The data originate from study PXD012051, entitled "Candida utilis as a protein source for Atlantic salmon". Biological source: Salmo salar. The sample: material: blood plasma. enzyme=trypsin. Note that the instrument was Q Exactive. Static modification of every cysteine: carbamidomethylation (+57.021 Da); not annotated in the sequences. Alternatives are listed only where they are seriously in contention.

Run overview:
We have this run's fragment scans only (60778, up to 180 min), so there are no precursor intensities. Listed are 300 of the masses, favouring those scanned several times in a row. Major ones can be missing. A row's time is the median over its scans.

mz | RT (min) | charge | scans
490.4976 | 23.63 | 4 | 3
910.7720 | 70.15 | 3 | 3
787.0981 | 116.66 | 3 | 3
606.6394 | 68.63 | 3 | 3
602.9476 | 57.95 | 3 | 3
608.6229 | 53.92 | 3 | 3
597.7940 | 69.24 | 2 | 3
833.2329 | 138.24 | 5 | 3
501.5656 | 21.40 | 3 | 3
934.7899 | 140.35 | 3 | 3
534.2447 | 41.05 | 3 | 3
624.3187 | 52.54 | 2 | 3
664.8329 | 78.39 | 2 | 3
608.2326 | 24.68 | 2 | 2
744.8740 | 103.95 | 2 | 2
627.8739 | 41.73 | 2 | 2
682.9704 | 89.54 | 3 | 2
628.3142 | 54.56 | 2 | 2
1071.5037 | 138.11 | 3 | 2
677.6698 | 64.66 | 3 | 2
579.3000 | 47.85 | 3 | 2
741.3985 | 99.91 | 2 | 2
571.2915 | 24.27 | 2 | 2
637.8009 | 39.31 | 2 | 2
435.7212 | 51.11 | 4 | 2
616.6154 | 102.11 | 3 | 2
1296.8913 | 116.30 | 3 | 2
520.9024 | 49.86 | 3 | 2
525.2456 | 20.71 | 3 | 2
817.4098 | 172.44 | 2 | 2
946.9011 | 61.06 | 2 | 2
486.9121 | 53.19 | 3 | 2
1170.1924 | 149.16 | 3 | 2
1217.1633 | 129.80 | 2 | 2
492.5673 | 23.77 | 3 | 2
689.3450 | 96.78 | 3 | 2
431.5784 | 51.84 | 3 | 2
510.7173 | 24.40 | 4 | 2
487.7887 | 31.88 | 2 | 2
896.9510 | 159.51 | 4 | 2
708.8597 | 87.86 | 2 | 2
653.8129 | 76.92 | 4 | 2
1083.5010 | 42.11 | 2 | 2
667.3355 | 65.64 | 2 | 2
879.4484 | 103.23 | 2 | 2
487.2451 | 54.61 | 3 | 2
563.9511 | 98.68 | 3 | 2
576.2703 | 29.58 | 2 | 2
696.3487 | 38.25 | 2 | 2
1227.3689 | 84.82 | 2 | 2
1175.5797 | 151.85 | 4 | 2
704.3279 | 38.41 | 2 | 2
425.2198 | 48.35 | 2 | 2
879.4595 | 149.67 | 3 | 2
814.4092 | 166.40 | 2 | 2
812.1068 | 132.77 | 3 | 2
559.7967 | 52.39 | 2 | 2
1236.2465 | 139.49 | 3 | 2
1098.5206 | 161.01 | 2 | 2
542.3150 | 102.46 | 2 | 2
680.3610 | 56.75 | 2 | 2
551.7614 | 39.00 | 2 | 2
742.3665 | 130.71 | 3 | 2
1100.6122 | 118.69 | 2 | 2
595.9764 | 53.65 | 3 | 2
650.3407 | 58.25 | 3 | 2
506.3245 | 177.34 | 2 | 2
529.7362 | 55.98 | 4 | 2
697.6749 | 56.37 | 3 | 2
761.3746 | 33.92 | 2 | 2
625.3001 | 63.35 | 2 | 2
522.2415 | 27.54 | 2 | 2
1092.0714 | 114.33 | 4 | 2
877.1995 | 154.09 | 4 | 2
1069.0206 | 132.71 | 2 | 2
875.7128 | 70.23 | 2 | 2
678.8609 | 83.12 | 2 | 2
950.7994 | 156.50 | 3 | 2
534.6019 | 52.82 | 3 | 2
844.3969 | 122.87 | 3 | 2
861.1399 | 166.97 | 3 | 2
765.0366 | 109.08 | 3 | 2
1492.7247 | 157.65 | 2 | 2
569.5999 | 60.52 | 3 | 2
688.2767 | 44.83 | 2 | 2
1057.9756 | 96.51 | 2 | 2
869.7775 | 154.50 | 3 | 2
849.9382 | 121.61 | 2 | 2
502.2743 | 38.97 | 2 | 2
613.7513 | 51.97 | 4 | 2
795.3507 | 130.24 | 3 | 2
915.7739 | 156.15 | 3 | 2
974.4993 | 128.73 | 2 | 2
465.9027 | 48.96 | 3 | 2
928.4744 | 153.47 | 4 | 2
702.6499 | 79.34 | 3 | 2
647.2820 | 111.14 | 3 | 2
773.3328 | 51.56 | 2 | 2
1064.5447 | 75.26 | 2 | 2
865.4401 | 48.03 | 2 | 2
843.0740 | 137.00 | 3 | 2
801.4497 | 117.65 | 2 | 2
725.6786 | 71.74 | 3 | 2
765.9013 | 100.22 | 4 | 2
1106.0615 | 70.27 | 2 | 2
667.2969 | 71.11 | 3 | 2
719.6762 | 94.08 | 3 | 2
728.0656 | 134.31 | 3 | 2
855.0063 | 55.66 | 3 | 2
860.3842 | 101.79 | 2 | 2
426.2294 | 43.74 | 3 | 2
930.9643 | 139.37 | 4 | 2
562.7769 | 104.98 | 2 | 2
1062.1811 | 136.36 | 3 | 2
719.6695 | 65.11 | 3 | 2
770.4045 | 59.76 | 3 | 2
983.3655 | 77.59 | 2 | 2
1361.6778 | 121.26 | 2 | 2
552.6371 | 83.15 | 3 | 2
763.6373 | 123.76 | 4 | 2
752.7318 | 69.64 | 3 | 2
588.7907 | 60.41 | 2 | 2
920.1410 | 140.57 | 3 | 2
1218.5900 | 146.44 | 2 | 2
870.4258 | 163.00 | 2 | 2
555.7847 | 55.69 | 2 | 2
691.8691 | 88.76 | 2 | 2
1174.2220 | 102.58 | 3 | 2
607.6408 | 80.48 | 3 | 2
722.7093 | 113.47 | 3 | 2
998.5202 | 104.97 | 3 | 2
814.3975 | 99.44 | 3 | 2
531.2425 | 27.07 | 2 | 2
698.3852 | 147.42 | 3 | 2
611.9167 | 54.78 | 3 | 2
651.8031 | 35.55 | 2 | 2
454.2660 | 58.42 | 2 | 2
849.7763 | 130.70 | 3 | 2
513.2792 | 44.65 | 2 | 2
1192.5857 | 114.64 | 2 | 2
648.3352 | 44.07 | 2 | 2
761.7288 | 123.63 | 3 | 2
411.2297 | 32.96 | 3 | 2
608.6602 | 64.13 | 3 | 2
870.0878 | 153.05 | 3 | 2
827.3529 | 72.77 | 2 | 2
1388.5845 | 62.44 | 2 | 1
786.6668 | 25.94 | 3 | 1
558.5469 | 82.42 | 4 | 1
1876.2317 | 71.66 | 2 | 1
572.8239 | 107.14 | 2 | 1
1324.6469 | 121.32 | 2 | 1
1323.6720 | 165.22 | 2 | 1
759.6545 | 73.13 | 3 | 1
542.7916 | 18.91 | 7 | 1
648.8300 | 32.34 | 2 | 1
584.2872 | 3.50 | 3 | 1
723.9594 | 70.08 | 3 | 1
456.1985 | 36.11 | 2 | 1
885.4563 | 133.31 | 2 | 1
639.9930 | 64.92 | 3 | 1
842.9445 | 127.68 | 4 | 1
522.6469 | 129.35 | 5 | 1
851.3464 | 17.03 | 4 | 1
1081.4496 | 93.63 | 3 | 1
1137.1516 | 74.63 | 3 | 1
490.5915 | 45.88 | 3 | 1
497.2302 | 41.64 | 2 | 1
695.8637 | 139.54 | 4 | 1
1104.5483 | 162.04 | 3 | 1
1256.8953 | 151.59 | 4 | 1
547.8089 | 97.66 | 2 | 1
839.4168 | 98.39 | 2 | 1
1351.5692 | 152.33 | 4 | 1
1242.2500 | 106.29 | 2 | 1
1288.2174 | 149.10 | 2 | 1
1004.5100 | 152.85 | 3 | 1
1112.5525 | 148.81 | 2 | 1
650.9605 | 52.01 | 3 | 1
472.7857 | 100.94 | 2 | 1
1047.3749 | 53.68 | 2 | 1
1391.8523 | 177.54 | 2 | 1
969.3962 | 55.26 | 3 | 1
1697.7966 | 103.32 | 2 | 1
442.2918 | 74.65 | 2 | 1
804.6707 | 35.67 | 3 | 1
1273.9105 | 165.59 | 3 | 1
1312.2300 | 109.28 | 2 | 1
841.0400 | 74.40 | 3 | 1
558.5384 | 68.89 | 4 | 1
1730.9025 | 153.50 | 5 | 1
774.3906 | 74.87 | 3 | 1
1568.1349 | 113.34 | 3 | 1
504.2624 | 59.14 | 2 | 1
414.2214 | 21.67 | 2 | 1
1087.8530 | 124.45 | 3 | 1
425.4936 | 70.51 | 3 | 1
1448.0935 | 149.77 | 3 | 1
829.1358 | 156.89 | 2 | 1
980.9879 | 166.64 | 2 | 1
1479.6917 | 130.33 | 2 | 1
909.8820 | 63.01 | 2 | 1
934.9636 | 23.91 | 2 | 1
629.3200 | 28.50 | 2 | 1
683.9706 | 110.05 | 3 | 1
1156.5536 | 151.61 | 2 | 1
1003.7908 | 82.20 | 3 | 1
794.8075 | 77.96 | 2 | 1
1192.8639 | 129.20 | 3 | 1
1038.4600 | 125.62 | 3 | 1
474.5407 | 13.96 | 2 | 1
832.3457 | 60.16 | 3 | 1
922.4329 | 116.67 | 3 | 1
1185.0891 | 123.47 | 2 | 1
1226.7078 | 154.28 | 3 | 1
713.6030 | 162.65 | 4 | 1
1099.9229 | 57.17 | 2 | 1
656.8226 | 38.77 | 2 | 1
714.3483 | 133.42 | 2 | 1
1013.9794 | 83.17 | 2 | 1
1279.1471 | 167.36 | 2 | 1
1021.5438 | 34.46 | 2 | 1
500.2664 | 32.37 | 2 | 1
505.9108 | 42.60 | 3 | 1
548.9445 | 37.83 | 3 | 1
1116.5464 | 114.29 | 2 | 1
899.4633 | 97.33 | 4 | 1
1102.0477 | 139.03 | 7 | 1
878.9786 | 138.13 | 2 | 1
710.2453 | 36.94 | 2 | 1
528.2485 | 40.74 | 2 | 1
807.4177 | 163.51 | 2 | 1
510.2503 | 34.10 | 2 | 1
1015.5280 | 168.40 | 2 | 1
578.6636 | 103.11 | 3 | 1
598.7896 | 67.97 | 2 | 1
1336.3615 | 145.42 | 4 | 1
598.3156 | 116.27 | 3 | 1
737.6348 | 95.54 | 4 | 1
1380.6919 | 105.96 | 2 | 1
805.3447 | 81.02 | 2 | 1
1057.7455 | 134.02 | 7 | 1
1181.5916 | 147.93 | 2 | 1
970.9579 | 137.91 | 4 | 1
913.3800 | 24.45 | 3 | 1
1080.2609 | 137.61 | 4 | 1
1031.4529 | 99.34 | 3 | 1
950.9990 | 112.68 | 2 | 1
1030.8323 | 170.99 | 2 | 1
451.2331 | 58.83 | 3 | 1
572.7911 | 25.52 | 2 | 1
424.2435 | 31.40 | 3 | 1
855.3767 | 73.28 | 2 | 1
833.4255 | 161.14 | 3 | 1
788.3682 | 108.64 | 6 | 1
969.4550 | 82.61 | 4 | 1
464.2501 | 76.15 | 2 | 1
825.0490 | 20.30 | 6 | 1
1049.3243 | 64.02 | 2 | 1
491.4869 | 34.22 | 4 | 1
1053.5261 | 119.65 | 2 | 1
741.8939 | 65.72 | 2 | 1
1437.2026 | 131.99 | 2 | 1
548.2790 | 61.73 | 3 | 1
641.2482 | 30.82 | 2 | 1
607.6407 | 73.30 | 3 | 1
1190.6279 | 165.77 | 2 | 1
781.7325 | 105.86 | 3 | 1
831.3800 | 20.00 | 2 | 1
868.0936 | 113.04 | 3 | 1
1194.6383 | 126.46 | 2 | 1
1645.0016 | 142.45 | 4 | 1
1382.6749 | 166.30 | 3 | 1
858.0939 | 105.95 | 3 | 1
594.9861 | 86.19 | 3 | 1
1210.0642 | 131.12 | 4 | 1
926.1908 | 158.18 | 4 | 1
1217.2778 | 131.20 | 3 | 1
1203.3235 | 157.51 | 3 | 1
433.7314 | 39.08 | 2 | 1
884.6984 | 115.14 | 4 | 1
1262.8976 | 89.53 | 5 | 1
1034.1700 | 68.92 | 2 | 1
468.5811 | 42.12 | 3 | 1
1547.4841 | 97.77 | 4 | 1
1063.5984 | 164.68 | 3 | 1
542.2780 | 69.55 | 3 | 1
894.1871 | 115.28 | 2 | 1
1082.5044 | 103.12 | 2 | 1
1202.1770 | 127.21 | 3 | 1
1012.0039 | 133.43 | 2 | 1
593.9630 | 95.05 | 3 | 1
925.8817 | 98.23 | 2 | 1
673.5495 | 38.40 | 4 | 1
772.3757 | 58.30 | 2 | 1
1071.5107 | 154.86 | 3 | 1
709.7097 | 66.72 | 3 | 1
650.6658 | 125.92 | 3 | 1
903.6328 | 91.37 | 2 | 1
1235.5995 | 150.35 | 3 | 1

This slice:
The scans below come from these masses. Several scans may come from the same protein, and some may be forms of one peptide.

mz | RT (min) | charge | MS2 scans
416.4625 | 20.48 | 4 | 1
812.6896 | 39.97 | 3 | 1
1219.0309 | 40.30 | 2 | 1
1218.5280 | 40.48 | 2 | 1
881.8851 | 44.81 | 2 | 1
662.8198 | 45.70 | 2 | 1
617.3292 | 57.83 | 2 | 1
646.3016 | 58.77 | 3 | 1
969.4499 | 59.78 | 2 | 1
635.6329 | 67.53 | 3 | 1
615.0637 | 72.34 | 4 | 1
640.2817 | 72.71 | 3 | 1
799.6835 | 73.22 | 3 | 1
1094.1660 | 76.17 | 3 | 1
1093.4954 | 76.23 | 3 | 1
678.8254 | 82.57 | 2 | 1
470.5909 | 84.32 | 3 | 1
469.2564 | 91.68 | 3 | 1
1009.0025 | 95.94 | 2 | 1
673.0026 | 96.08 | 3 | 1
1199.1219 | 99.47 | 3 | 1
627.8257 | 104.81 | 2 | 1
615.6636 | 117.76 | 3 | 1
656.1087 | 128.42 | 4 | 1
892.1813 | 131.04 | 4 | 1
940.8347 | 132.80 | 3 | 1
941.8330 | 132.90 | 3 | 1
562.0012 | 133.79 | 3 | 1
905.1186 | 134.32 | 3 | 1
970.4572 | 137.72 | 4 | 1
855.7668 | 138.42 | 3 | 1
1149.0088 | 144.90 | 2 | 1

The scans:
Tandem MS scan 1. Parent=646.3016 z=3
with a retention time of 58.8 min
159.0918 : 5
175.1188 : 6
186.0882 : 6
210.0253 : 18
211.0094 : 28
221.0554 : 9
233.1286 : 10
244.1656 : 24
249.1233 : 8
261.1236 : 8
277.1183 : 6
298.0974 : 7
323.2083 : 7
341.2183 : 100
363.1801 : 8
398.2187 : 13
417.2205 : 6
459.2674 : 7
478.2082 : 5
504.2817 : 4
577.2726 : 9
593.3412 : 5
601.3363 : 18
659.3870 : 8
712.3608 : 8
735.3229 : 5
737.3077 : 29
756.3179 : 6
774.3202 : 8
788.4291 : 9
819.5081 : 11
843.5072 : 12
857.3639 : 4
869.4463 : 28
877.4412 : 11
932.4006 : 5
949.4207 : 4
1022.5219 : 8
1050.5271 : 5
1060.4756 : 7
What each peak is: {"244.1656": "y2 +PK", "341.2183": "y3 +P", "504.2817": "y4 +Y", "601.3363": "y5 +P", "877.4412": "y7 +FE", "398.2187": "b3 +FLH", "774.3202": "b6 +CSE", "932.4006": "b8 +TG", "323.2083": "y3-H2O", "712.3608": "y6-H2O", "756.3179": "b6-H2O", "857.3639": "b7-H2O", "186.0882": "int(GQ)", "233.1286": "int(PY-CO)", "249.1233": "int(FE-CO)", "261.1236": "int(PY)", "277.1183": "int(FE)", "298.0974": "int(HC)"}
First choice: FLHCSETGQFEPYPPK 0.99

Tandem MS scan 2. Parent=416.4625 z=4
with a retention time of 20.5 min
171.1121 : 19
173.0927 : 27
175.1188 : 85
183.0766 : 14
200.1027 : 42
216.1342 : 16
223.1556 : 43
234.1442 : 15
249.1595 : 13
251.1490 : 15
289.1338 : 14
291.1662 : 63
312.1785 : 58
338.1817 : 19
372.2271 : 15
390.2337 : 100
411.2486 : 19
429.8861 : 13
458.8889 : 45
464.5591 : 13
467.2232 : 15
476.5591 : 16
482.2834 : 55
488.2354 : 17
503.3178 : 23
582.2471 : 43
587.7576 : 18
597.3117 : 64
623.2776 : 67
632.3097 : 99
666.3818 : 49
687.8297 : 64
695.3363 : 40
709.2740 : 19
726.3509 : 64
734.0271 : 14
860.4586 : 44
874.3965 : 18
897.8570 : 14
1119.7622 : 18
What each peak is: {"234.1442": "y2 +SK", "291.1662": "y3 +G", "390.2337": "y4 +V", "503.3178": "y5 +I", "666.3818": "y6 +Y", "860.4586": "y8 +GH", "632.3097": "y11²⁺ +CDK", "464.5591": "y12³⁺ +Q", "488.2354": "y13³⁺ +A", "216.1342": "y2-H2O", "372.2271": "y4-H2O", "687.8297": "y12-NH3²⁺"}
First choice: VTAQCDKGHYIVGSK 0.99

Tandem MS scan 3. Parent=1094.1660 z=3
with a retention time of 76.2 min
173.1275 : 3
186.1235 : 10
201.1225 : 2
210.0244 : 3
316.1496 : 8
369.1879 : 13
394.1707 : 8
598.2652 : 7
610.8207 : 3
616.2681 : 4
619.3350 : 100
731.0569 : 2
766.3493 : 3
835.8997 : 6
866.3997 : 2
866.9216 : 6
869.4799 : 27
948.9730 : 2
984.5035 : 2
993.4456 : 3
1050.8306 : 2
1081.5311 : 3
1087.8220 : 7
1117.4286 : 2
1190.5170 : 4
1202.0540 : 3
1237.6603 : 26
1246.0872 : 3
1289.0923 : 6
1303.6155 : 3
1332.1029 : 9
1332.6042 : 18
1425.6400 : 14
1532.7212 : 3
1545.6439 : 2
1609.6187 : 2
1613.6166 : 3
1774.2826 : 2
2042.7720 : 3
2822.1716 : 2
What each peak is: {"869.4799": "y8", "984.5035": "y9 +D", "1237.6603": "y11 +PR", "619.3350": "y11²⁺", "835.8997": "y15²⁺", "948.9730": "y17²⁺ +LI", "1332.1029": "y24²⁺", "616.2681": "b5", "369.1879": "y3-NH3", "610.8207": "y11-NH3²⁺", "598.2652": "b5-H2O", "1087.8220": "precursor-NH3³⁺", "186.1235": "int(GK)", "1332.6042": "y24²⁺+i"}
First choice: EDGKWSSSTDCELITCGDPRDPLVSSPNR via the M+2 peak 0.60

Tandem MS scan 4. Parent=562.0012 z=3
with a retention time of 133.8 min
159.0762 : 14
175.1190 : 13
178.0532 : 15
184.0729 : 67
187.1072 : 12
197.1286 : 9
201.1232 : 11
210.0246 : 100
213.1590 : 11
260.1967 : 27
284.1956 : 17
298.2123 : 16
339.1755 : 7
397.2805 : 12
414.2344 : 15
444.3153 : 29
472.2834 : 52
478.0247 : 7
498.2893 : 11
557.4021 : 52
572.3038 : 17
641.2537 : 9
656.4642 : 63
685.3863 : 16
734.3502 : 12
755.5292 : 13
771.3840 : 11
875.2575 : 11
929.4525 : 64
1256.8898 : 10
What each peak is: {"260.1967": "y2 +LK", "444.3153": "y4 +AL", "557.4021": "y5 +L", "656.4642": "y6 +V", "755.5292": "y7 +V", "159.0762": "b2 +SA", "572.3038": "b6", "685.3863": "b7 +L", "929.4525": "b9 +ED", "213.1590": "int(VL)", "284.1956": "int(VLA)", "298.2123": "int(LAL)", "397.2805": "int(VLAL)", "414.2344": "int(LKGD)"}
First choice: SALKGDLEDVVLALLK 0.99

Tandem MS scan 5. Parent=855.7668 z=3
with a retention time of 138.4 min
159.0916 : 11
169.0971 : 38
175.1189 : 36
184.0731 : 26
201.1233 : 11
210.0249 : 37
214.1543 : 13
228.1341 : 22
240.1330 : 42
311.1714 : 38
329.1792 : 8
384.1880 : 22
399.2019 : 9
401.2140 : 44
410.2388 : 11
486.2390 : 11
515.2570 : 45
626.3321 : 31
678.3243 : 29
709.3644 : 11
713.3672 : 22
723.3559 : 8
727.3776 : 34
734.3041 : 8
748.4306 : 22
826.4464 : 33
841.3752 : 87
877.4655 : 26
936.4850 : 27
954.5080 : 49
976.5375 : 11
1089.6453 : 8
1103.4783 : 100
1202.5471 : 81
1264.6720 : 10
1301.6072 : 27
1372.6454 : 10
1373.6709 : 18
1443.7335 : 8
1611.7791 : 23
What each peak is: {"175.1189": "y1 +R", "401.2140": "y3 +PE", "515.2570": "y4 +N", "678.3243": "y5 +Y", "841.3752": "y6 +Y", "1103.4783": "y8 +FD", "1202.5471": "y9 +V", "1301.6072": "y10 +V", "1372.6454": "y11 +A", "1611.7791": "y14 +PAA", "329.1792": "b3 +QIS", "727.3776": "b7", "826.4464": "b8 +V", "954.5080": "b9 +Q", "1264.6720": "b13", "384.1880": "y3-NH3", "311.1714": "b3-H2O", "709.3644": "b7-H2O", "214.1543": "a2", "169.0971": "int(PA)", "201.1233": "int(IS)", "228.1341": "int(VQ)", "240.1330": "int(PAA)", "410.2388": "int(PAAAV)", "626.3321": "int(PMGLVQ)"}
First choice: QISPMGLVQPAAAVVFDYYNPER 0.99

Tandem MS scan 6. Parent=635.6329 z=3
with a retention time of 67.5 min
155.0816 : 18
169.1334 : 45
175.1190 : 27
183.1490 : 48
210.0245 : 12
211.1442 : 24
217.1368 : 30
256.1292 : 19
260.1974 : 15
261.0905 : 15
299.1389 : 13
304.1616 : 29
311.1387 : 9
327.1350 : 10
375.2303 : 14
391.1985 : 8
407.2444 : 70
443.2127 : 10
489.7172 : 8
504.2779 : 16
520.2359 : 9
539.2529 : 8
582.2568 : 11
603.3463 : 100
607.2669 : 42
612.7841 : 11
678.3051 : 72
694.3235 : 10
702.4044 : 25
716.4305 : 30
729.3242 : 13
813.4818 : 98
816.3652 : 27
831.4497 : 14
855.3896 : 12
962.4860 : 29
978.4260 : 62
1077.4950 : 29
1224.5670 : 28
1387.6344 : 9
What each peak is: {"175.1190": "y1 +R", "304.1616": "y2 +E", "520.2359": "y4 +SE", "607.2669": "y5 +S", "678.3051": "y6 +A", "978.4260": "y8 +YH", "489.7172": "y8²⁺", "1077.4950": "y9 +V", "539.2529": "y9²⁺", "1224.5670": "y10 +F", "612.7841": "y10²⁺", "1387.6344": "y11 +Y", "694.3235": "y11²⁺", "169.1334": "a2", "256.1292": "int(PGT)", "582.2568": "int(PGTYY)", "729.3242": "int(PGTYYF)"}
First choice: VPGTYYFVYHASSEER 0.99

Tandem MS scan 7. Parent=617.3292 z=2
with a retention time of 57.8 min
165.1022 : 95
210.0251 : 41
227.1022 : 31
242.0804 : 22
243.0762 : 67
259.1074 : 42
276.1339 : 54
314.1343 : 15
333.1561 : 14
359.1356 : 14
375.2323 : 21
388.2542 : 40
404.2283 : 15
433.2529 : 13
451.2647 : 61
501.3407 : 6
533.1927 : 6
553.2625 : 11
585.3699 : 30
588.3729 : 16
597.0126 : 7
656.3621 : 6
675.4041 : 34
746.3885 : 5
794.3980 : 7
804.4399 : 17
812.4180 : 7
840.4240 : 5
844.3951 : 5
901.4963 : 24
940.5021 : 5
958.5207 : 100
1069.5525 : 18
What each peak is: {"388.2542": "y3 +LQK", "501.3407": "y4 +I", "588.3729": "y5 +S", "675.4041": "y6 +S", "804.4399": "y7 +E", "901.4963": "y8 +P", "958.5207": "y9 +G", "276.1339": "b2 +FQ", "333.1561": "b3 +G", "940.5021": "y9-H2O", "259.1074": "b2-NH3", "227.1022": "int(PE)", "314.1343": "int(PES)"}
First choice: FQGPESSILQK 0.99

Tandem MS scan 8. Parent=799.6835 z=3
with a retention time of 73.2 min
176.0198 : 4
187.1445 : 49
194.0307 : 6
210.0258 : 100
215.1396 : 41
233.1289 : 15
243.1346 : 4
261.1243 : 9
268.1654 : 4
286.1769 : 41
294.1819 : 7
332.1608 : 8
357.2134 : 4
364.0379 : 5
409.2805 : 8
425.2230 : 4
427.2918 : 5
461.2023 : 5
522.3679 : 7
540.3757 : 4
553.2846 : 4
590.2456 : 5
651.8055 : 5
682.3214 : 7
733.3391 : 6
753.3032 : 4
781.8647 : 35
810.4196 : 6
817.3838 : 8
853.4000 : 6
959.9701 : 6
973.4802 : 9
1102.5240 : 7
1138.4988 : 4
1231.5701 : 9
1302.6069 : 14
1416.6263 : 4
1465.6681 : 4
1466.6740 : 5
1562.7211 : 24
What each peak is: nothing assigned
First choice: unidentified

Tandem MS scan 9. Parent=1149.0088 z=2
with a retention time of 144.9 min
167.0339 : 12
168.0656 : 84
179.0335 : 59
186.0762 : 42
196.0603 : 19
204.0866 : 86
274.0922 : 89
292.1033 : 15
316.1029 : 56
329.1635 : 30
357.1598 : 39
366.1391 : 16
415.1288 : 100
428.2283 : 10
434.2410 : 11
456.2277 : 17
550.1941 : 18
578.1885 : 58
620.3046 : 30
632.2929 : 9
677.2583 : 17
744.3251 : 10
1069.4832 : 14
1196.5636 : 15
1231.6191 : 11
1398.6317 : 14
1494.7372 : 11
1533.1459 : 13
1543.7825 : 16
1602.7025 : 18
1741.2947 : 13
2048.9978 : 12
What each peak is: {"434.2410": "y3 +TWK", "620.3046": "y5 +GE", "1196.5636": "y10", "1398.6317": "y12 +AM"}
First choice: CDVGYVGFAMTTTCLGETWK via the M+1 peak 0.90

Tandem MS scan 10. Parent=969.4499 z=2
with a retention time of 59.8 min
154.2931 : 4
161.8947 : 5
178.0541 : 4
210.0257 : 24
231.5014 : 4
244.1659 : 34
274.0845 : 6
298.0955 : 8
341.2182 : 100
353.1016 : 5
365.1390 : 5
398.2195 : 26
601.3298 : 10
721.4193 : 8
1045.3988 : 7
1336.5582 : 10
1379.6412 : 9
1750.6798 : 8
What each peak is: {"244.1659": "y2 +PK", "341.2182": "y3 +P", "601.3298": "y5 +PY", "1379.6412": "y12", "398.2195": "b3 +FLH", "1336.5582": "b11", "298.0955": "int(HC)"}
First choice: FLHCSETGQFEPYPPK via the M+1 peak 0.90

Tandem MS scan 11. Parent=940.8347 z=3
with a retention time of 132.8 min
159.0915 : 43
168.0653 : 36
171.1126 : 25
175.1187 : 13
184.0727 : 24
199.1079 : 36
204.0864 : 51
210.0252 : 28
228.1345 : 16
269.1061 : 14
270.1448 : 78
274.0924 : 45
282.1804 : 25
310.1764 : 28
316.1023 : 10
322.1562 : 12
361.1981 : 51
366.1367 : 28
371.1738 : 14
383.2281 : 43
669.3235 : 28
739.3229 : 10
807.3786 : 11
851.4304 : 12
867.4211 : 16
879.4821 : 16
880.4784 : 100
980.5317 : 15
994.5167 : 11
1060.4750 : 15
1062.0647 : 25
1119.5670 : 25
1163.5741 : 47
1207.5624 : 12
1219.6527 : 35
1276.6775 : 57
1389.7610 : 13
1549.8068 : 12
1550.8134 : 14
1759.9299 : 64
What each peak is: {"175.1187": "y1 +R", "879.4821": "y7", "994.5167": "y8 +D", "1219.6527": "y10 +PK", "1276.6775": "y11 +G", "1389.7610": "y12 +L", "1549.8068": "y13 +C", "1759.9299": "y15 +PI", "880.4784": "y15²⁺", "980.5317": "y17²⁺ +SL", "1062.0647": "y18²⁺ +Y", "1119.5670": "y19²⁺ +D", "199.1079": "b2 +TP", "270.1448": "b3 +A", "383.2281": "b4 +L", "171.1126": "a2", "282.1804": "int(PAL)", "371.1738": "int(PIC)", "1550.8134": "y13+i"}
First choice: TPALLSDYSLPICLGPKDFTETLLR 0.99

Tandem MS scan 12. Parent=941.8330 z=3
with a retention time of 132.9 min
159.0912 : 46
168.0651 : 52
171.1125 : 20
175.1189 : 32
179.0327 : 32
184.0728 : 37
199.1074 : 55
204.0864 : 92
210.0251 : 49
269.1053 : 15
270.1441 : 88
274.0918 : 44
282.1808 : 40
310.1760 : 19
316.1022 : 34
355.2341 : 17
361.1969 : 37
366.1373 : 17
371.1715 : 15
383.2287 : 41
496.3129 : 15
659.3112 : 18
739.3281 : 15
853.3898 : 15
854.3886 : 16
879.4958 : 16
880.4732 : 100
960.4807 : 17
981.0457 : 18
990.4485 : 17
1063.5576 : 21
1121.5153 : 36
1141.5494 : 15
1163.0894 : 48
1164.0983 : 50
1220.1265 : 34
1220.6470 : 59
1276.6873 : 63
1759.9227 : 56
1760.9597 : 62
What each peak is: {"175.1189": "y1 +R", "879.4958": "y7", "1276.6873": "y11", "880.4732": "y15²⁺", "1163.0894": "y20²⁺", "199.1074": "b2 +TP", "270.1441": "b3 +A", "383.2287": "b4 +L", "496.3129": "b5 +L", "171.1125": "a2", "355.2341": "a4", "282.1808": "int(PAL)", "371.1715": "int(PIC)"}
First choice: TPALLSDYSLPICLGPKDFTETLLR via the M+3 peak 0.90

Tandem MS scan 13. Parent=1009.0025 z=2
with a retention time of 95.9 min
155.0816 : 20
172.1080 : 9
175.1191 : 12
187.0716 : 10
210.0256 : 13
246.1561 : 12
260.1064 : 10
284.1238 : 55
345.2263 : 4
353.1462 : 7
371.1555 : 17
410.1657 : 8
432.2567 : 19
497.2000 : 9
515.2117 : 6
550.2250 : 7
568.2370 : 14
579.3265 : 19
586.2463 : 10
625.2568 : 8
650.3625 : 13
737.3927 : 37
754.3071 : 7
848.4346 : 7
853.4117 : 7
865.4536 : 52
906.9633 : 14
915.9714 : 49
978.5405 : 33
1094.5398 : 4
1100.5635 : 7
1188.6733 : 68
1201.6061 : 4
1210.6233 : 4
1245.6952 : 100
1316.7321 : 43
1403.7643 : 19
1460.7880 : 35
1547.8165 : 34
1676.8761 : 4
What each peak is: {"175.1191": "y1 +R", "246.1561": "y2 +A", "345.2263": "y3 +V", "432.2567": "y4 +S", "579.3265": "y5 +F", "650.3625": "y6 +A", "737.3927": "y7 +S", "865.4536": "y8 +Q", "978.5405": "y9 +L", "1188.6733": "y11 +PL", "1245.6952": "y12 +G", "1316.7321": "y13 +A", "1403.7643": "y14 +S", "1460.7880": "y15 +G", "1547.8165": "y16 +S", "1676.8761": "y17 +E", "915.9714": "y19²⁺ +PG", "187.0716": "b2 +GE", "284.1238": "b3 +P", "848.4346": "y8-NH3", "906.9633": "y19-H2O²⁺", "754.3071": "b9-H2O", "155.0816": "int(PG)", "371.1555": "int(PGES)", "515.2117": "int(PGESGS)"}
First choice: GEPGESGSAGPLLQSAFSVAR 0.99

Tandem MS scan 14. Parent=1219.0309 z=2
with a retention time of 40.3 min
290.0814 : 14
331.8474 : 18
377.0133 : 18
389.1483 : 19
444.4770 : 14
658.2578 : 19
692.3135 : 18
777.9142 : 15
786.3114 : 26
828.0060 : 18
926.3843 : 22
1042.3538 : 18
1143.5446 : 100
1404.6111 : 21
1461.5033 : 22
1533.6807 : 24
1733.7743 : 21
What each peak is: {"692.3135": "y7", "1143.5446": "y11", "1404.6111": "y13 +TC", "1533.6807": "y14 +E", "1733.7743": "y16 +TV", "786.3114": "b8-H2O", "290.0814": "int(CE)", "389.1483": "int(CEV)"}
First choice: AGADCEVTVETCPPEKDGCAAAK via the M+1 peak 0.60

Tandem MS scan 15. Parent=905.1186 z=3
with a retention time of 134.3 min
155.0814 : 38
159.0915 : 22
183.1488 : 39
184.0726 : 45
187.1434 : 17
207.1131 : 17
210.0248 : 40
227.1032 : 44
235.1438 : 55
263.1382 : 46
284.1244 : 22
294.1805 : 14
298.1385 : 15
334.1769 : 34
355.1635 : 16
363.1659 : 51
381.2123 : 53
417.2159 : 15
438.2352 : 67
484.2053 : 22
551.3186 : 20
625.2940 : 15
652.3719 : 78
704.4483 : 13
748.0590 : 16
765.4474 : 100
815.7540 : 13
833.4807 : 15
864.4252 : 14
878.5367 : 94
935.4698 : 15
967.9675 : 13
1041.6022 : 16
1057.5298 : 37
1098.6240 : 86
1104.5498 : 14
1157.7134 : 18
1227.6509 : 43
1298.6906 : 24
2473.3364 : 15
What each peak is: {"294.1805": "y2 +FK", "381.2123": "y3 +S", "438.2352": "y4 +G", "551.3186": "y5 +L", "652.3719": "y6 +T", "765.4474": "y7 +L", "878.5367": "y8 +L", "1041.6022": "y9 +Y", "1098.6240": "y10 +G", "1227.6509": "y11 +E", "1298.6906": "y12 +A", "263.1382": "b2 +VY", "334.1769": "b3 +A", "625.2940": "b5 +QY", "235.1438": "a2", "155.0814": "int(GP)", "227.1032": "int(PE)", "284.1244": "int(GPE)", "298.1385": "int(PEA)", "355.1635": "int(GPEA)", "363.1659": "int(YAQ)", "484.2053": "int(PEAEG)"}
First choice: VYAQYSSFSVGPEAEGYLLTLGSFK 0.99

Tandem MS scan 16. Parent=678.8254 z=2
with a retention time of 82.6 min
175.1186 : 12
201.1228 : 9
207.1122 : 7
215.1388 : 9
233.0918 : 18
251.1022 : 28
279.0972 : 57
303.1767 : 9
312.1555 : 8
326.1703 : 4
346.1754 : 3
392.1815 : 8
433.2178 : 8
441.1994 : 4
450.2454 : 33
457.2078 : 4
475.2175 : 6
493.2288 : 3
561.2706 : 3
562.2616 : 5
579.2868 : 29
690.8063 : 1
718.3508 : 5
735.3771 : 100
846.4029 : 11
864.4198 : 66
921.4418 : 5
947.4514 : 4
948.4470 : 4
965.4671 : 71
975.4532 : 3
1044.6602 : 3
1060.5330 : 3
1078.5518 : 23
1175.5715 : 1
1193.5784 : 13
What each peak is: {"175.1186": "y1 +R", "303.1767": "y3 +GA", "450.2454": "y4 +F", "579.2868": "y5 +E", "735.3771": "y7 +GV", "864.4198": "y8 +E", "965.4671": "y9 +T", "1078.5518": "y10 +L", "1193.5784": "y11 +D", "279.0972": "b2 +YD", "392.1815": "b3 +L", "493.2288": "b4 +T", "433.2178": "y4-NH3", "562.2616": "y5-NH3", "718.3508": "y7-NH3", "846.4029": "y8-H2O", "947.4514": "y9-H2O", "948.4470": "y9-NH3", "1060.5330": "y10-H2O", "1175.5715": "y11-H2O", "475.2175": "b4-H2O", "251.1022": "a2", "215.1388": "int(LT)"}
First choice: YDLTEGVEFGAR 0.99

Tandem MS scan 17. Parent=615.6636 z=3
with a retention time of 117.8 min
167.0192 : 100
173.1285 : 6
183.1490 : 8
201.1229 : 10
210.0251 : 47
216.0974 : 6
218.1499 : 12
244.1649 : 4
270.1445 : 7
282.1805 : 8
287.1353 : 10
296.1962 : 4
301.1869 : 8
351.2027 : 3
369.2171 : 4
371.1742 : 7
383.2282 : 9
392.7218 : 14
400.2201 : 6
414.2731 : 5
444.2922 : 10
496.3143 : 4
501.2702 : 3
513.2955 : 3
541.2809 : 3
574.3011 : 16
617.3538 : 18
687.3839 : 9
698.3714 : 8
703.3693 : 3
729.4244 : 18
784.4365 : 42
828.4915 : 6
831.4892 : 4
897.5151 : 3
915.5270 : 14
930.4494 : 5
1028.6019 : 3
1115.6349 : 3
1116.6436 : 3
Compared with scan 11, the neutral mass is about 975.51 Da lighter. The peaks in common include scan 11's b3 and b4. Moved by the same mass, divided by the ion's charge: scan 11's y13 to 574.3011 (y5 here), y15²⁺ to 392.7218 (y7²⁺ here).
What each peak is: {"244.1649": "y2 +PK", "301.1869": "y3 +G", "414.2731": "y4 +L", "574.3011": "y5 +C", "687.3839": "y6 +I", "784.4365": "y7 +P", "392.7218": "y7²⁺", "897.5151": "y8 +L", "270.1445": "b3 +TPA", "383.2282": "b4 +L", "496.3143": "b5 +L", "698.3714": "b7 +SD", "930.4494": "b9-H2O", "282.1805": "int(PAL)", "371.1742": "int(PIC)", "541.2809": "int(PICLG)"}
First choice: TPALLSDYSLPICLGPK 0.99

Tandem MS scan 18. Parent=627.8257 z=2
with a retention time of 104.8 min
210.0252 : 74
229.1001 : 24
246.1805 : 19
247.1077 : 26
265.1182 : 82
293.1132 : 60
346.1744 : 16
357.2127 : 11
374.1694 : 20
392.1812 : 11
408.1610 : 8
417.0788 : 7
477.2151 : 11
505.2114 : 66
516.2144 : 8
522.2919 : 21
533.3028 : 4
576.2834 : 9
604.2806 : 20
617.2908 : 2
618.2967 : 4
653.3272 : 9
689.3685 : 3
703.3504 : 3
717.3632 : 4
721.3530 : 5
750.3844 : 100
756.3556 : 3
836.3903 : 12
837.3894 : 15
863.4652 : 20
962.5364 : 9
What each peak is: {"246.1805": "y2 +VK", "522.2919": "y4 +FE", "653.3272": "y5 +M", "750.3844": "y6 +P", "863.4652": "y7 +L", "962.5364": "y8 +V", "293.1132": "b2 +EY", "392.1812": "b3 +V", "357.2127": "y3-H2O", "374.1694": "b3-H2O", "265.1182": "a2", "229.1001": "int(PM)", "408.1610": "int(MFE)", "505.2114": "int(PMFE)", "604.2806": "int(PMFEV)"}
First choice: EYVLPMFEVK 0.99

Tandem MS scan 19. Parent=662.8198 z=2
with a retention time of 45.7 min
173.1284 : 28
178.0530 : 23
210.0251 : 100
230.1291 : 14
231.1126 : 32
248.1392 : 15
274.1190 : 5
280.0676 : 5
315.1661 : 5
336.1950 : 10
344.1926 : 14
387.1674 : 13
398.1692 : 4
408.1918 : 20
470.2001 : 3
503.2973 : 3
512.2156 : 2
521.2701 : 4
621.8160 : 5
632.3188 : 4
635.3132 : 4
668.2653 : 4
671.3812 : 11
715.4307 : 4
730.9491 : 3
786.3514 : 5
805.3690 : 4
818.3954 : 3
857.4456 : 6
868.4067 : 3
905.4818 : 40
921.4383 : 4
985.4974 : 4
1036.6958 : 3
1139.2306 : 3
What each peak is: {"408.1918": "y3 +NM[Oxidation]K", "521.2701": "y4 +I", "635.3132": "y5 +N", "921.4383": "y8 +TNA", "344.1926": "y3-CH4SO", "857.4456": "y8-CH4SO", "387.1674": "b3-NH3", "786.3514": "b7-H2O", "248.1392": "a2"}
First choice: QFQTNANINM[Oxidation]K 0.90

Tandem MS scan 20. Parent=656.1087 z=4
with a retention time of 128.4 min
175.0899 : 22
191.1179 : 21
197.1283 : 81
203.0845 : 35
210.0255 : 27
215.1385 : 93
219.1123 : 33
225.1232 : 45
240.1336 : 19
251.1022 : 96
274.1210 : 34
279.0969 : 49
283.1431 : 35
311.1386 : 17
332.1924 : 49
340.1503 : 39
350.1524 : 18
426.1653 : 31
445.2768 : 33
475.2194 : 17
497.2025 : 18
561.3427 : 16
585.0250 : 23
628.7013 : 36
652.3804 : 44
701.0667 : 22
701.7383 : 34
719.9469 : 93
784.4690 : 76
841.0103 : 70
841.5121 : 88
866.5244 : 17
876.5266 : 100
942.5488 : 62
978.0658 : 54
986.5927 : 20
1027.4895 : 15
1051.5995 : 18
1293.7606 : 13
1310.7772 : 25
What each peak is: {"332.1924": "y4", "445.2768": "y5 +L", "986.5927": "y10", "719.9469": "y14²⁺", "784.4690": "y15²⁺ +E", "841.0103": "y16²⁺ +L", "876.5266": "y17²⁺ +A", "701.0667": "y20³⁺ +FAM", "1293.7606": "y13-NH3", "225.1232": "b2-H2O", "340.1503": "b3-H2O", "215.1385": "a2", "175.0899": "int(AM-CO)", "191.1179": "int(FA-CO)", "203.0845": "int(AM)", "219.1123": "int(FA)", "251.1022": "int(DY-CO)", "274.1210": "int(AMA)", "279.0969": "int(DY)", "283.1431": "int(YF-CO)", "311.1386": "int(YF)", "350.1524": "int(FAM)", "426.1653": "int(DYF)", "497.2025": "int(DYFA)", "841.5121": "y16²⁺+i"}
First choice: ELDYFAMALEKPARPFLAILGGAK 0.90

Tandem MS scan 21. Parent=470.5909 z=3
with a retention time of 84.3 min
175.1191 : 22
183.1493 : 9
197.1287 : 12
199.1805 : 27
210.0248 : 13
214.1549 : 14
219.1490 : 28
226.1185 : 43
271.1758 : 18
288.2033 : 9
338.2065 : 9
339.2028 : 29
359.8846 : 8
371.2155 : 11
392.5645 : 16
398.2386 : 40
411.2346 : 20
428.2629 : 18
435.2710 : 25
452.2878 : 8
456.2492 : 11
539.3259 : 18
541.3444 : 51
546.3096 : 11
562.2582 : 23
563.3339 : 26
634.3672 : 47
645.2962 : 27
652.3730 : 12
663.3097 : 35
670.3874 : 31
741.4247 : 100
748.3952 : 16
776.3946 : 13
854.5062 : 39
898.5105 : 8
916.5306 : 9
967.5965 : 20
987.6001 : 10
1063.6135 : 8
What each peak is: {"175.1191": "y1 +R", "288.2033": "y2 +I", "435.2710": "y3 +F", "563.3339": "y4 +Q", "634.3672": "y5 +A", "562.2582": "b4", "663.3097": "b5 +T", "776.3946": "b6 +L", "271.1758": "y2-NH3", "645.2962": "b5-H2O", "748.3952": "a6"}
First choice: RFEETLAQFIR 0.99

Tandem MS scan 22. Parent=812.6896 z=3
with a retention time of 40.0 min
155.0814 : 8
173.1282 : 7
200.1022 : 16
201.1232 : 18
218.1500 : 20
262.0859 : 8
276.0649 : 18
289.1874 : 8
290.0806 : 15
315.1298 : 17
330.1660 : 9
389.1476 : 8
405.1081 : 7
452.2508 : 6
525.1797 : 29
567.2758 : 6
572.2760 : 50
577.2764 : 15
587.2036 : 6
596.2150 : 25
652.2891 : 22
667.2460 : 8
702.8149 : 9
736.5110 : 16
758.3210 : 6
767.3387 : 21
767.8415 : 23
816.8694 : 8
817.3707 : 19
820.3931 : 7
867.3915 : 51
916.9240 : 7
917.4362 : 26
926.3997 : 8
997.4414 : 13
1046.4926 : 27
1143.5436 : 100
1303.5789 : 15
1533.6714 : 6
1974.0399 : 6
What each peak is: {"218.1500": "y2 +AK", "289.1874": "y3 +A", "577.2764": "y6 +GCA", "820.3931": "y8 +KD", "1046.4926": "y10 +PE", "1143.5436": "y11 +P", "572.2760": "y11²⁺", "1303.5789": "y12 +C", "652.2891": "y12²⁺", "702.8149": "y13²⁺ +T", "1533.6714": "y14 +E", "767.3387": "y14²⁺", "816.8694": "y15²⁺ +V", "867.3915": "y16²⁺ +T", "916.9240": "y17²⁺ +V", "200.1022": "b3 +AGA", "315.1298": "b4 +D", "201.1232": "y2-NH3", "758.3210": "y14-H2O²⁺", "262.0859": "int(TC)", "276.0649": "int(DC)", "290.0806": "int(CE)", "330.1660": "int(EVT)", "389.1476": "int(CEV)", "405.1081": "int(DCE)", "452.2508": "int(PPEK)", "567.2758": "int(PPEKD)", "767.8415": "y14²⁺+i"}
First choice: AGADCEVTVETCPPEKDGCAAAK 0.99

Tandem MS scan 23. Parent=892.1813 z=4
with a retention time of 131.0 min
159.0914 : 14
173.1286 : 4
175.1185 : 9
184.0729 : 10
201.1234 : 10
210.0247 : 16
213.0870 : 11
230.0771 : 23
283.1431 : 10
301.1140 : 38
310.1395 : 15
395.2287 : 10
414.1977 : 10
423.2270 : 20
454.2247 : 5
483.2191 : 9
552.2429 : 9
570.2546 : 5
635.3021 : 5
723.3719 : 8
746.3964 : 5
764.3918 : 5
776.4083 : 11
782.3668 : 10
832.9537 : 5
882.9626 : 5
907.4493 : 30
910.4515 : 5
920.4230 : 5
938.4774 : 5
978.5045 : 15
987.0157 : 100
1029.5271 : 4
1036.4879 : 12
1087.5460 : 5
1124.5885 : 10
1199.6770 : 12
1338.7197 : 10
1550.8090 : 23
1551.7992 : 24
What each peak is: {"175.1185": "y1 +R", "423.2270": "y3 +TF", "907.4493": "y7", "454.2247": "y7²⁺", "1036.4879": "y8 +E", "920.4230": "b7", "782.3668": "b13²⁺"}
First choice: YIDHYDIGPN[Deamidated]KVFLYFAEITEEPQCVTFR 0.50 / YIDHYDIGPNKVFLYFAEITEEPQCVTFR via the M+1 peak 0.10
Deamidation and a 13C precursor both add about 1 Da.

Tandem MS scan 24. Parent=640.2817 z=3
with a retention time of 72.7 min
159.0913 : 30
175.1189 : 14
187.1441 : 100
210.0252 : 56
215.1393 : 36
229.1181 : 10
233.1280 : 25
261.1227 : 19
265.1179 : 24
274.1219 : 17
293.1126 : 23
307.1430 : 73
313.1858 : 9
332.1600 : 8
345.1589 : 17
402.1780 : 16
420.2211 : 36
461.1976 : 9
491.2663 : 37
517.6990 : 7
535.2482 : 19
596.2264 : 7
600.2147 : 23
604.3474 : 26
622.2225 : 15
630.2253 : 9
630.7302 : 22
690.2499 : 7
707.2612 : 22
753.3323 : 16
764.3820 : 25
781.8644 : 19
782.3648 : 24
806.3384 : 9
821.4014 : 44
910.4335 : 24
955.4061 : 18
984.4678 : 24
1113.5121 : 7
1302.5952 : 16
What each peak is: {"307.1430": "y2 +CK", "420.2211": "y3 +I", "491.2663": "y4 +A", "604.3474": "y5 +L", "764.3820": "y6 +C", "821.4014": "y7 +G", "984.4678": "y8 +Y", "1113.5121": "y9 +E", "293.1126": "b2 +YE", "707.2612": "b6", "806.3384": "b7 +V", "690.2499": "b6-NH3", "265.1179": "a2", "345.1589": "int(CLA)", "402.1780": "int(GCLA)"}
First choice: YENGDQVEYGCLAICK 0.99

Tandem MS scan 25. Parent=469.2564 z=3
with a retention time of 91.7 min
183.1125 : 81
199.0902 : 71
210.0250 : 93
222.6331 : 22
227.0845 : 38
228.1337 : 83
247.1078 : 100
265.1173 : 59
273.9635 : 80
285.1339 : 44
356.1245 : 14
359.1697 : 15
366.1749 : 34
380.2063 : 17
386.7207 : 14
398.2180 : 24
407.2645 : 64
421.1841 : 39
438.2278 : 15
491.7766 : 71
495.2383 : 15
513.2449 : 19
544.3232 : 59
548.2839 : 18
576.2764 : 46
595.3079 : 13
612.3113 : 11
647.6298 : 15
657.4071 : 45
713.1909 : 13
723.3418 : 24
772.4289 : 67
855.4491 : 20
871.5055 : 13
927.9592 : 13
What each peak is: {"407.2645": "y3 +FLK", "544.3232": "y4 +H", "657.4071": "y5 +L", "772.4289": "y6 +D", "386.7207": "y6²⁺", "871.5055": "y7 +V", "265.1173": "a2", "366.1749": "int(DLH)", "398.2180": "int(LHF)", "513.2449": "int(DLHF)"}
First choice: EYIQVDLHFLK via the M+1 peak 0.99

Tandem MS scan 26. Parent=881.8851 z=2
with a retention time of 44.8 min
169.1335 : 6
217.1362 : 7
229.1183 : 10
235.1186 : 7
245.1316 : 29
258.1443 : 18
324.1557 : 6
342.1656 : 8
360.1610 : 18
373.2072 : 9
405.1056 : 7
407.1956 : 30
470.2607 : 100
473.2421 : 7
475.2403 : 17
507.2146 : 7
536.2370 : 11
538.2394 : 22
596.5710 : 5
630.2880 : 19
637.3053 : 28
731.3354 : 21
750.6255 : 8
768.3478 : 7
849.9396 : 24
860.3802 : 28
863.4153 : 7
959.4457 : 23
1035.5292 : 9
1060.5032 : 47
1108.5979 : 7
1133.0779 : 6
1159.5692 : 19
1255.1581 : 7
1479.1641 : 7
Compared with scan 22, this peptide measures about 673.29 Da lighter. Moved by the same mass: that scan's y10 to 373.2072 (y3 here), y11 to 470.2607 (y4 here), y12 to 630.2880 (y5 here), y14 to 860.3802 (y7 here).
What each peak is: {"373.2072": "y3 +PEK", "470.2607": "y4 +P", "630.2880": "y5 +C", "731.3354": "y6 +T", "860.3802": "y7 +E", "959.4457": "y8 +V", "1060.5032": "y9 +T", "1159.5692": "y10 +V", "258.1443": "y2-H2O", "229.1183": "int(EV)", "324.1557": "int(PPE)", "405.1056": "int(DCE)"}
First choice: AGADCEVTVETCPPEK 0.99

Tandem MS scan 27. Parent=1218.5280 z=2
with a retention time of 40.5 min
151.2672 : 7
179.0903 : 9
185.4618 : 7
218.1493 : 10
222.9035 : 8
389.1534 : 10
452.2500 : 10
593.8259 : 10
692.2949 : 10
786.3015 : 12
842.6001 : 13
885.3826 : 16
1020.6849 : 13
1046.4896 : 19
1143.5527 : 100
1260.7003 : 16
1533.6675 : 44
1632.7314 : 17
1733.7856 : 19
The same neutral mass as scan 22, at another charge. Recurring here: scan 22's y2, y10, y11 and y14.
What each peak is: {"218.1493": "y2 +AK", "692.2949": "y7", "1046.4896": "y10 +PEK", "1143.5527": "y11 +P", "1533.6675": "y14 +ETC", "1632.7314": "y15 +V", "1733.7856": "y16 +T", "786.3015": "b8-H2O", "885.3826": "b9-H2O", "452.2500": "int(PPEK)"}
First choice: AGADCEVTVETCPPEKDGCAAAK 0.90

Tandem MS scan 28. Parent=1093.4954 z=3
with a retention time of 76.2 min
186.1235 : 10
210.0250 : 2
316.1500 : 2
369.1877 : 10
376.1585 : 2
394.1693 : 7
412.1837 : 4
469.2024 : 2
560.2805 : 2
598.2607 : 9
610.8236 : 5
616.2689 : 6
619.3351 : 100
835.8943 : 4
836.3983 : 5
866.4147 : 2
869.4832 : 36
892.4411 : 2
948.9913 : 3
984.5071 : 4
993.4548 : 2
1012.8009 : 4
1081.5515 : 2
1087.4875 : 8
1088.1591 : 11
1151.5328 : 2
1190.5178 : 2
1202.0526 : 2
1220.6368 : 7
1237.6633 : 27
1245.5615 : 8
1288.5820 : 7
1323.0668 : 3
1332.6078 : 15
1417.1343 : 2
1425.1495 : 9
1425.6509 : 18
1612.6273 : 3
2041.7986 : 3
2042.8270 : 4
What each peak is: {"560.2805": "y5", "869.4832": "y8 +PLV", "984.5071": "y9 +D", "1237.6633": "y11 +PR", "619.3351": "y11²⁺", "835.8943": "y15²⁺", "892.4411": "y16²⁺ +I", "948.9913": "y17²⁺ +L", "1288.5820": "y23²⁺", "1425.1495": "y25²⁺ +WS", "616.2689": "b5", "2041.7986": "b18", "369.1877": "y3-NH3", "1220.6368": "y11-NH3", "610.8236": "y11-NH3²⁺", "412.1837": "b4-H2O", "598.2607": "b5-H2O", "1087.4875": "precursor-H2O³⁺", "186.1235": "int(GK)", "836.3983": "y15²⁺+i", "1425.6509": "y25²⁺+i"}
First choice: EDGKWSSSTDCELITCGDPRDPLVSSPNR 0.90

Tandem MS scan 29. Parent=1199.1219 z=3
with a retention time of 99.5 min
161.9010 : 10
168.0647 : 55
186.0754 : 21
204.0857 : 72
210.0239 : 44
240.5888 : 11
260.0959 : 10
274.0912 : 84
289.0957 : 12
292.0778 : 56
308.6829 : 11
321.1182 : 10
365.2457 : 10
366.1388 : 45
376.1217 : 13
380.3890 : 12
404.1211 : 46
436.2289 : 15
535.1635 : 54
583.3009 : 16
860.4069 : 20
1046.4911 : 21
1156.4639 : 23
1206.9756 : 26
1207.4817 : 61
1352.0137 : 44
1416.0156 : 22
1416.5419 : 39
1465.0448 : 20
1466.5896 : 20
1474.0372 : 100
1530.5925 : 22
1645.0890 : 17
What each peak is: {"436.2289": "y4", "583.3009": "y5 +F", "860.4069": "y7 +NY", "1046.4911": "y8 +W", "1466.5896": "y11 +EMC", "1207.4817": "y19²⁺", "1352.0137": "y21²⁺ +CE", "1416.5419": "y22²⁺ +E", "1474.0372": "y23²⁺ +D", "1530.5925": "y24²⁺ +I", "292.0778": "b2 +MC", "535.1635": "b4 +QD", "1465.0448": "y23-H2O²⁺", "289.0957": "int(CQ)", "404.1211": "int(CQD)"}
First choice: MCQDIDECETGN[Deamidated]NCREDEMCWNYFGGFR via the M+1 peak 0.50 / MCQDIDECETGNN[Deamidated]CREDEMCWNYFGGFR via the M+1 peak 0.40

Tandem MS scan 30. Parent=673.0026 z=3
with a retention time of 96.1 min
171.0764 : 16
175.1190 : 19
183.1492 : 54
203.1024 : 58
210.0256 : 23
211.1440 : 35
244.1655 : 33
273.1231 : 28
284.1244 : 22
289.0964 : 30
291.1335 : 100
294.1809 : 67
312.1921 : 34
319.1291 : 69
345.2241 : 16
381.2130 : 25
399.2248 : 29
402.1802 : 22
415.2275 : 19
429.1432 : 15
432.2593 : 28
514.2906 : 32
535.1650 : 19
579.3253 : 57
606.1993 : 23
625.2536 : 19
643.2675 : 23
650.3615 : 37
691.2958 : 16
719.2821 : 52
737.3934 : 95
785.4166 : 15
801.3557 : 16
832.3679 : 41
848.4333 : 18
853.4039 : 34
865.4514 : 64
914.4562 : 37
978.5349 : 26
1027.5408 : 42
Same neutral mass as scan 13, in a different charge state and at about the same time. Recurring here: that scan's y1, y3, y4, y5, y6, y7, y8 and y9.
What each peak is: {"175.1190": "y1 +R", "345.2241": "y3 +VA", "432.2593": "y4 +S", "579.3253": "y5 +F", "650.3615": "y6 +A", "737.3934": "y7 +S", "865.4514": "y8 +Q", "978.5349": "y9 +L", "284.1244": "b3 +GEP", "415.2275": "y4-NH3", "848.4333": "y8-NH3"}
First choice: GEPGESGSAGPLLQSAFSVAR 0.90

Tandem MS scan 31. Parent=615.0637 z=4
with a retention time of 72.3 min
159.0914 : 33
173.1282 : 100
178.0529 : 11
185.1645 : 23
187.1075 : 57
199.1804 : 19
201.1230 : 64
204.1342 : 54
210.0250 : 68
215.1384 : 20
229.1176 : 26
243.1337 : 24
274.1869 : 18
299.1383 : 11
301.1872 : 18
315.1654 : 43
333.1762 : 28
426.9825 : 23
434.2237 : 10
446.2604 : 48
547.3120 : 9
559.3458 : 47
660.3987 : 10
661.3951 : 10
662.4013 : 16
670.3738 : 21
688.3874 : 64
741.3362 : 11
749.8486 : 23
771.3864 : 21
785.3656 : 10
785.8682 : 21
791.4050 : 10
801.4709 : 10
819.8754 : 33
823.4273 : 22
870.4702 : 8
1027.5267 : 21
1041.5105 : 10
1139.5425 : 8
What each peak is: {"204.1342": "y2 +GK", "333.1762": "y3 +E", "446.2604": "y4 +L", "559.3458": "y5 +L", "688.3874": "y6 +E", "801.4709": "y7 +L", "1139.5425": "b10", "749.8486": "b15²⁺", "785.3656": "b16²⁺ +A", "187.1075": "y2-NH3", "315.1654": "y3-H2O", "670.3738": "y6-H2O", "741.3362": "b15-NH3²⁺", "819.8754": "b17-H2O²⁺", "173.1282": "int(SL-CO)", "201.1230": "int(SL)", "215.1384": "int(LE-CO)", "243.1337": "int(LE)", "159.0914": "immonium W"}
First choice: WGTEDKVSHVSTGGGASLELLEGK 0.90

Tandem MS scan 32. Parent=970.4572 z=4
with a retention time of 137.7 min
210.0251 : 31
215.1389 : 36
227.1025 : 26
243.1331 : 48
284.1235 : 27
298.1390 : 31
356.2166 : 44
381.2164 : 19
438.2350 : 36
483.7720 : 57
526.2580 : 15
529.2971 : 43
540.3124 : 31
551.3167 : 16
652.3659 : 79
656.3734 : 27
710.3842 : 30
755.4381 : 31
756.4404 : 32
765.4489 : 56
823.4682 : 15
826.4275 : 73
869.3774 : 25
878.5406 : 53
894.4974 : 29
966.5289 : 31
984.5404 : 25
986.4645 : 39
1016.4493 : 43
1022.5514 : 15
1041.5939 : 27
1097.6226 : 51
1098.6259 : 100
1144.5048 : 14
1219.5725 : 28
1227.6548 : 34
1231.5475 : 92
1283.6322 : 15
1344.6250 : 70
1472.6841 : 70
What each peak is: {"381.2164": "y3 +SFK", "438.2350": "y4 +G", "551.3167": "y5 +L", "652.3659": "y6 +T", "765.4489": "y7 +L", "878.5406": "y8 +L", "1041.5939": "y9 +Y", "1098.6259": "y10 +G", "1227.6548": "y11 +E", "284.1235": "int(GPE)", "298.1390": "int(PEA)"}
First choice: VDMEDFEGNKVYAQYSSFSVGPEAEGYLLTLGSFK via the M+1 peak 0.55 / VDMEDFEGN[Deamidated]KVYAQYSSFSVGPEAEGYLLTLGSFK 0.25 / VDMEDFEGNKVYAQ[Deamidated]YSSFSVGPEAEGYLLTLGSFK 0.05
Deamidation and a 13C precursor both add about 1 Da.

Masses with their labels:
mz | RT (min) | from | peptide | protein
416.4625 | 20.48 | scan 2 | VTAQCDKGHYIVGSK | C4b-binding protein alpha chain-like isoform X1 (A0ABM3FA09)
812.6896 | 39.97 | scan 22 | AGADCEVTVETCPPEKDGCAAAK | ly97.3
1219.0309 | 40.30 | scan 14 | AGADCEVTVETCPPEKDGCAAAK via the M+1 peak (uncertain) | ly97.3, if the peptide is right
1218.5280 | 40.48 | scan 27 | AGADCEVTVETCPPEKDGCAAAK | ly97.3
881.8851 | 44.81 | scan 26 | AGADCEVTVETCPPEK | ly97.3
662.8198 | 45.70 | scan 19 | QFQTNANINM[Oxidation]K | ly97.3
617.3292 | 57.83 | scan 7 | FQGPESSILQK | f9b
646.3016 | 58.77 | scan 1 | FLHCSETGQFEPYPPK | C4b-binding protein alpha chain-like isoform X1 (A0ABM3FA09)
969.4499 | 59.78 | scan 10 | FLHCSETGQFEPYPPK via the M+1 peak | C4b-binding protein alpha chain-like isoform X1 (A0ABM3FA09)
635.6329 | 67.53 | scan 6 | VPGTYYFVYHASSEER | c1qc
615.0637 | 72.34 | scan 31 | WGTEDKVSHVSTGGGASLELLEGK | pgk1
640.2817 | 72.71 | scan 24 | YENGDQVEYGCLAICK | Coagulation factor XIII B chain isoform X1 (A0ABM3CBD8)
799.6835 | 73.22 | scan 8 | no label | -
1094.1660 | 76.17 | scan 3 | EDGKWSSSTDCELITCGDPRDPLVSSPNR via the M+2 peak (uncertain) | Coagulation factor XIII B chain isoform X1 (A0ABM3CBD8), if the peptide is right
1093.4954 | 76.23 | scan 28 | EDGKWSSSTDCELITCGDPRDPLVSSPNR | Coagulation factor XIII B chain isoform X1 (A0ABM3CBD8)
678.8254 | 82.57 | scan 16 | YDLTEGVEFGAR | C4b-binding protein alpha chain-like isoform X1 (A0ABM3FA09)
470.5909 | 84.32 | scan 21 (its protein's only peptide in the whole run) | RFEETLAQFIR | Neuropilin (A0A1S3MUC5) (rests on one peptide)
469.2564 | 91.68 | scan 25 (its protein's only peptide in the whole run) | EYIQVDLHFLK via the M+1 peak | Neuropilin (A0A1S3MUC5) (rests on one peptide)
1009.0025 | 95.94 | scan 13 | GEPGESGSAGPLLQSAFSVAR | c1qc
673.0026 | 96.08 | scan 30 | GEPGESGSAGPLLQSAFSVAR | c1qc
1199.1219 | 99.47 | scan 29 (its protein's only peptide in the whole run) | MCQDIDECETGN[Deamidated]NCREDEMCWNYFGGFR via the M+1 peak (uncertain) | EGF-containing fibulin-like extracellular matrix protein 1 isoform X1 (A0A1S3PEA9) (rests on one peptide)
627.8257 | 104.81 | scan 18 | EYVLPMFEVK | Complement C4 (A0A1S3T028)
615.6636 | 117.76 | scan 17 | TPALLSDYSLPICLGPK | f9b
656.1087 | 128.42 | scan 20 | ELDYFAMALEKPARPFLAILGGAK | pgk1
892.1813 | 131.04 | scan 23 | YIDHYDIGPN[Deamidated]KVFLYFAEITEEPQCVTFR (only a guess) | Complement C4 (A0A1S3T028), if the peptide is right
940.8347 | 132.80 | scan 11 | TPALLSDYSLPICLGPKDFTETLLR | f9b
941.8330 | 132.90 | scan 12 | TPALLSDYSLPICLGPKDFTETLLR via the M+3 peak | f9b
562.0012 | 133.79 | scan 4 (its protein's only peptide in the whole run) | SALKGDLEDVVLALLK | ANXA1 (rests on one peptide)
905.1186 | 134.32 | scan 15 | VYAQYSSFSVGPEAEGYLLTLGSFK | Microfibril-associated glycoprotein 4-like isoform X1 (A0A1S3QCJ5)
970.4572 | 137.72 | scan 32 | VDMEDFEGNKVYAQYSSFSVGPEAEGYLLTLGSFK via the M+1 peak (uncertain) | Microfibril-associated glycoprotein 4-like isoform X1 (A0A1S3QCJ5)
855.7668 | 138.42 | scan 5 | QISPMGLVQPAAAVVFDYYNPER | Complement C4 (A0A1S3T028)
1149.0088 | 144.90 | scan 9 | CDVGYVGFAMTTTCLGETWK via the M+1 peak | C4b-binding protein alpha chain-like isoform X1 (A0ABM3FA09)

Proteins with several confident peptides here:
- Scans 1, 2, 9, 10 and 16: 4 peptides of C4b-binding protein alpha chain-like isoform X1 (LOC106612146, A0ABM3FA09). These scans cover residues 61-80, 102-128 and 189-204 of its 313 residues.
- Scans 5 and 18: 2 peptides of Complement C4 (LOC106612870, A0A1S3T028). These scans cover residues 226-235 and 1516-1538 of its 1719 residues. Scan 23 may belong here too.
- Scans 6, 13 and 30: 2 peptides of Complement C1q subcomponent subunit C (c1qc, A0ABM3CI90). These scans cover residues 101-121 and 157-172 of its 242 residues.
- Scans 7, 11, 12 and 17: 3 peptides of Coagulation factor IX (f9b, A0A1S3RIB5). These scans cover residues 376-400 and 415-425 of its 525 residues.
- Scans 15 and 32: 2 peptides of Microfibril-associated glycoprotein 4-like isoform X1 (LOC106591053, A0A1S3QCJ5). These scans cover residues 115-149 of its 236 residues.
- Scans 19, 22, 26 and 27: 3 peptides of CD59 glycoprotein (ly97.3, A0A1S3QTX5). These scans cover residues 30-52 and 72-82 of its 92 residues. Scan 14 may belong here too.
- Scans 20 and 31: 2 peptides of Phosphoglycerate kinase (pgk1, B5DFX8). These scans cover residues 193-216 and 383-406 of its 417 residues.
- Scans 21 and 25: 2 peptides of Neuropilin (LOC106575102, A0A1S3MUC5). These scans cover residues 327-337 and 562-572 of its 933 residues.
- Scans 24 and 28: 2 peptides of Coagulation factor XIII B chain isoform X1 (LOC106560552, A0ABM3CBD8). These scans cover residues 60-75 and 324-352 of its 484 residues. Scan 3 may belong here too.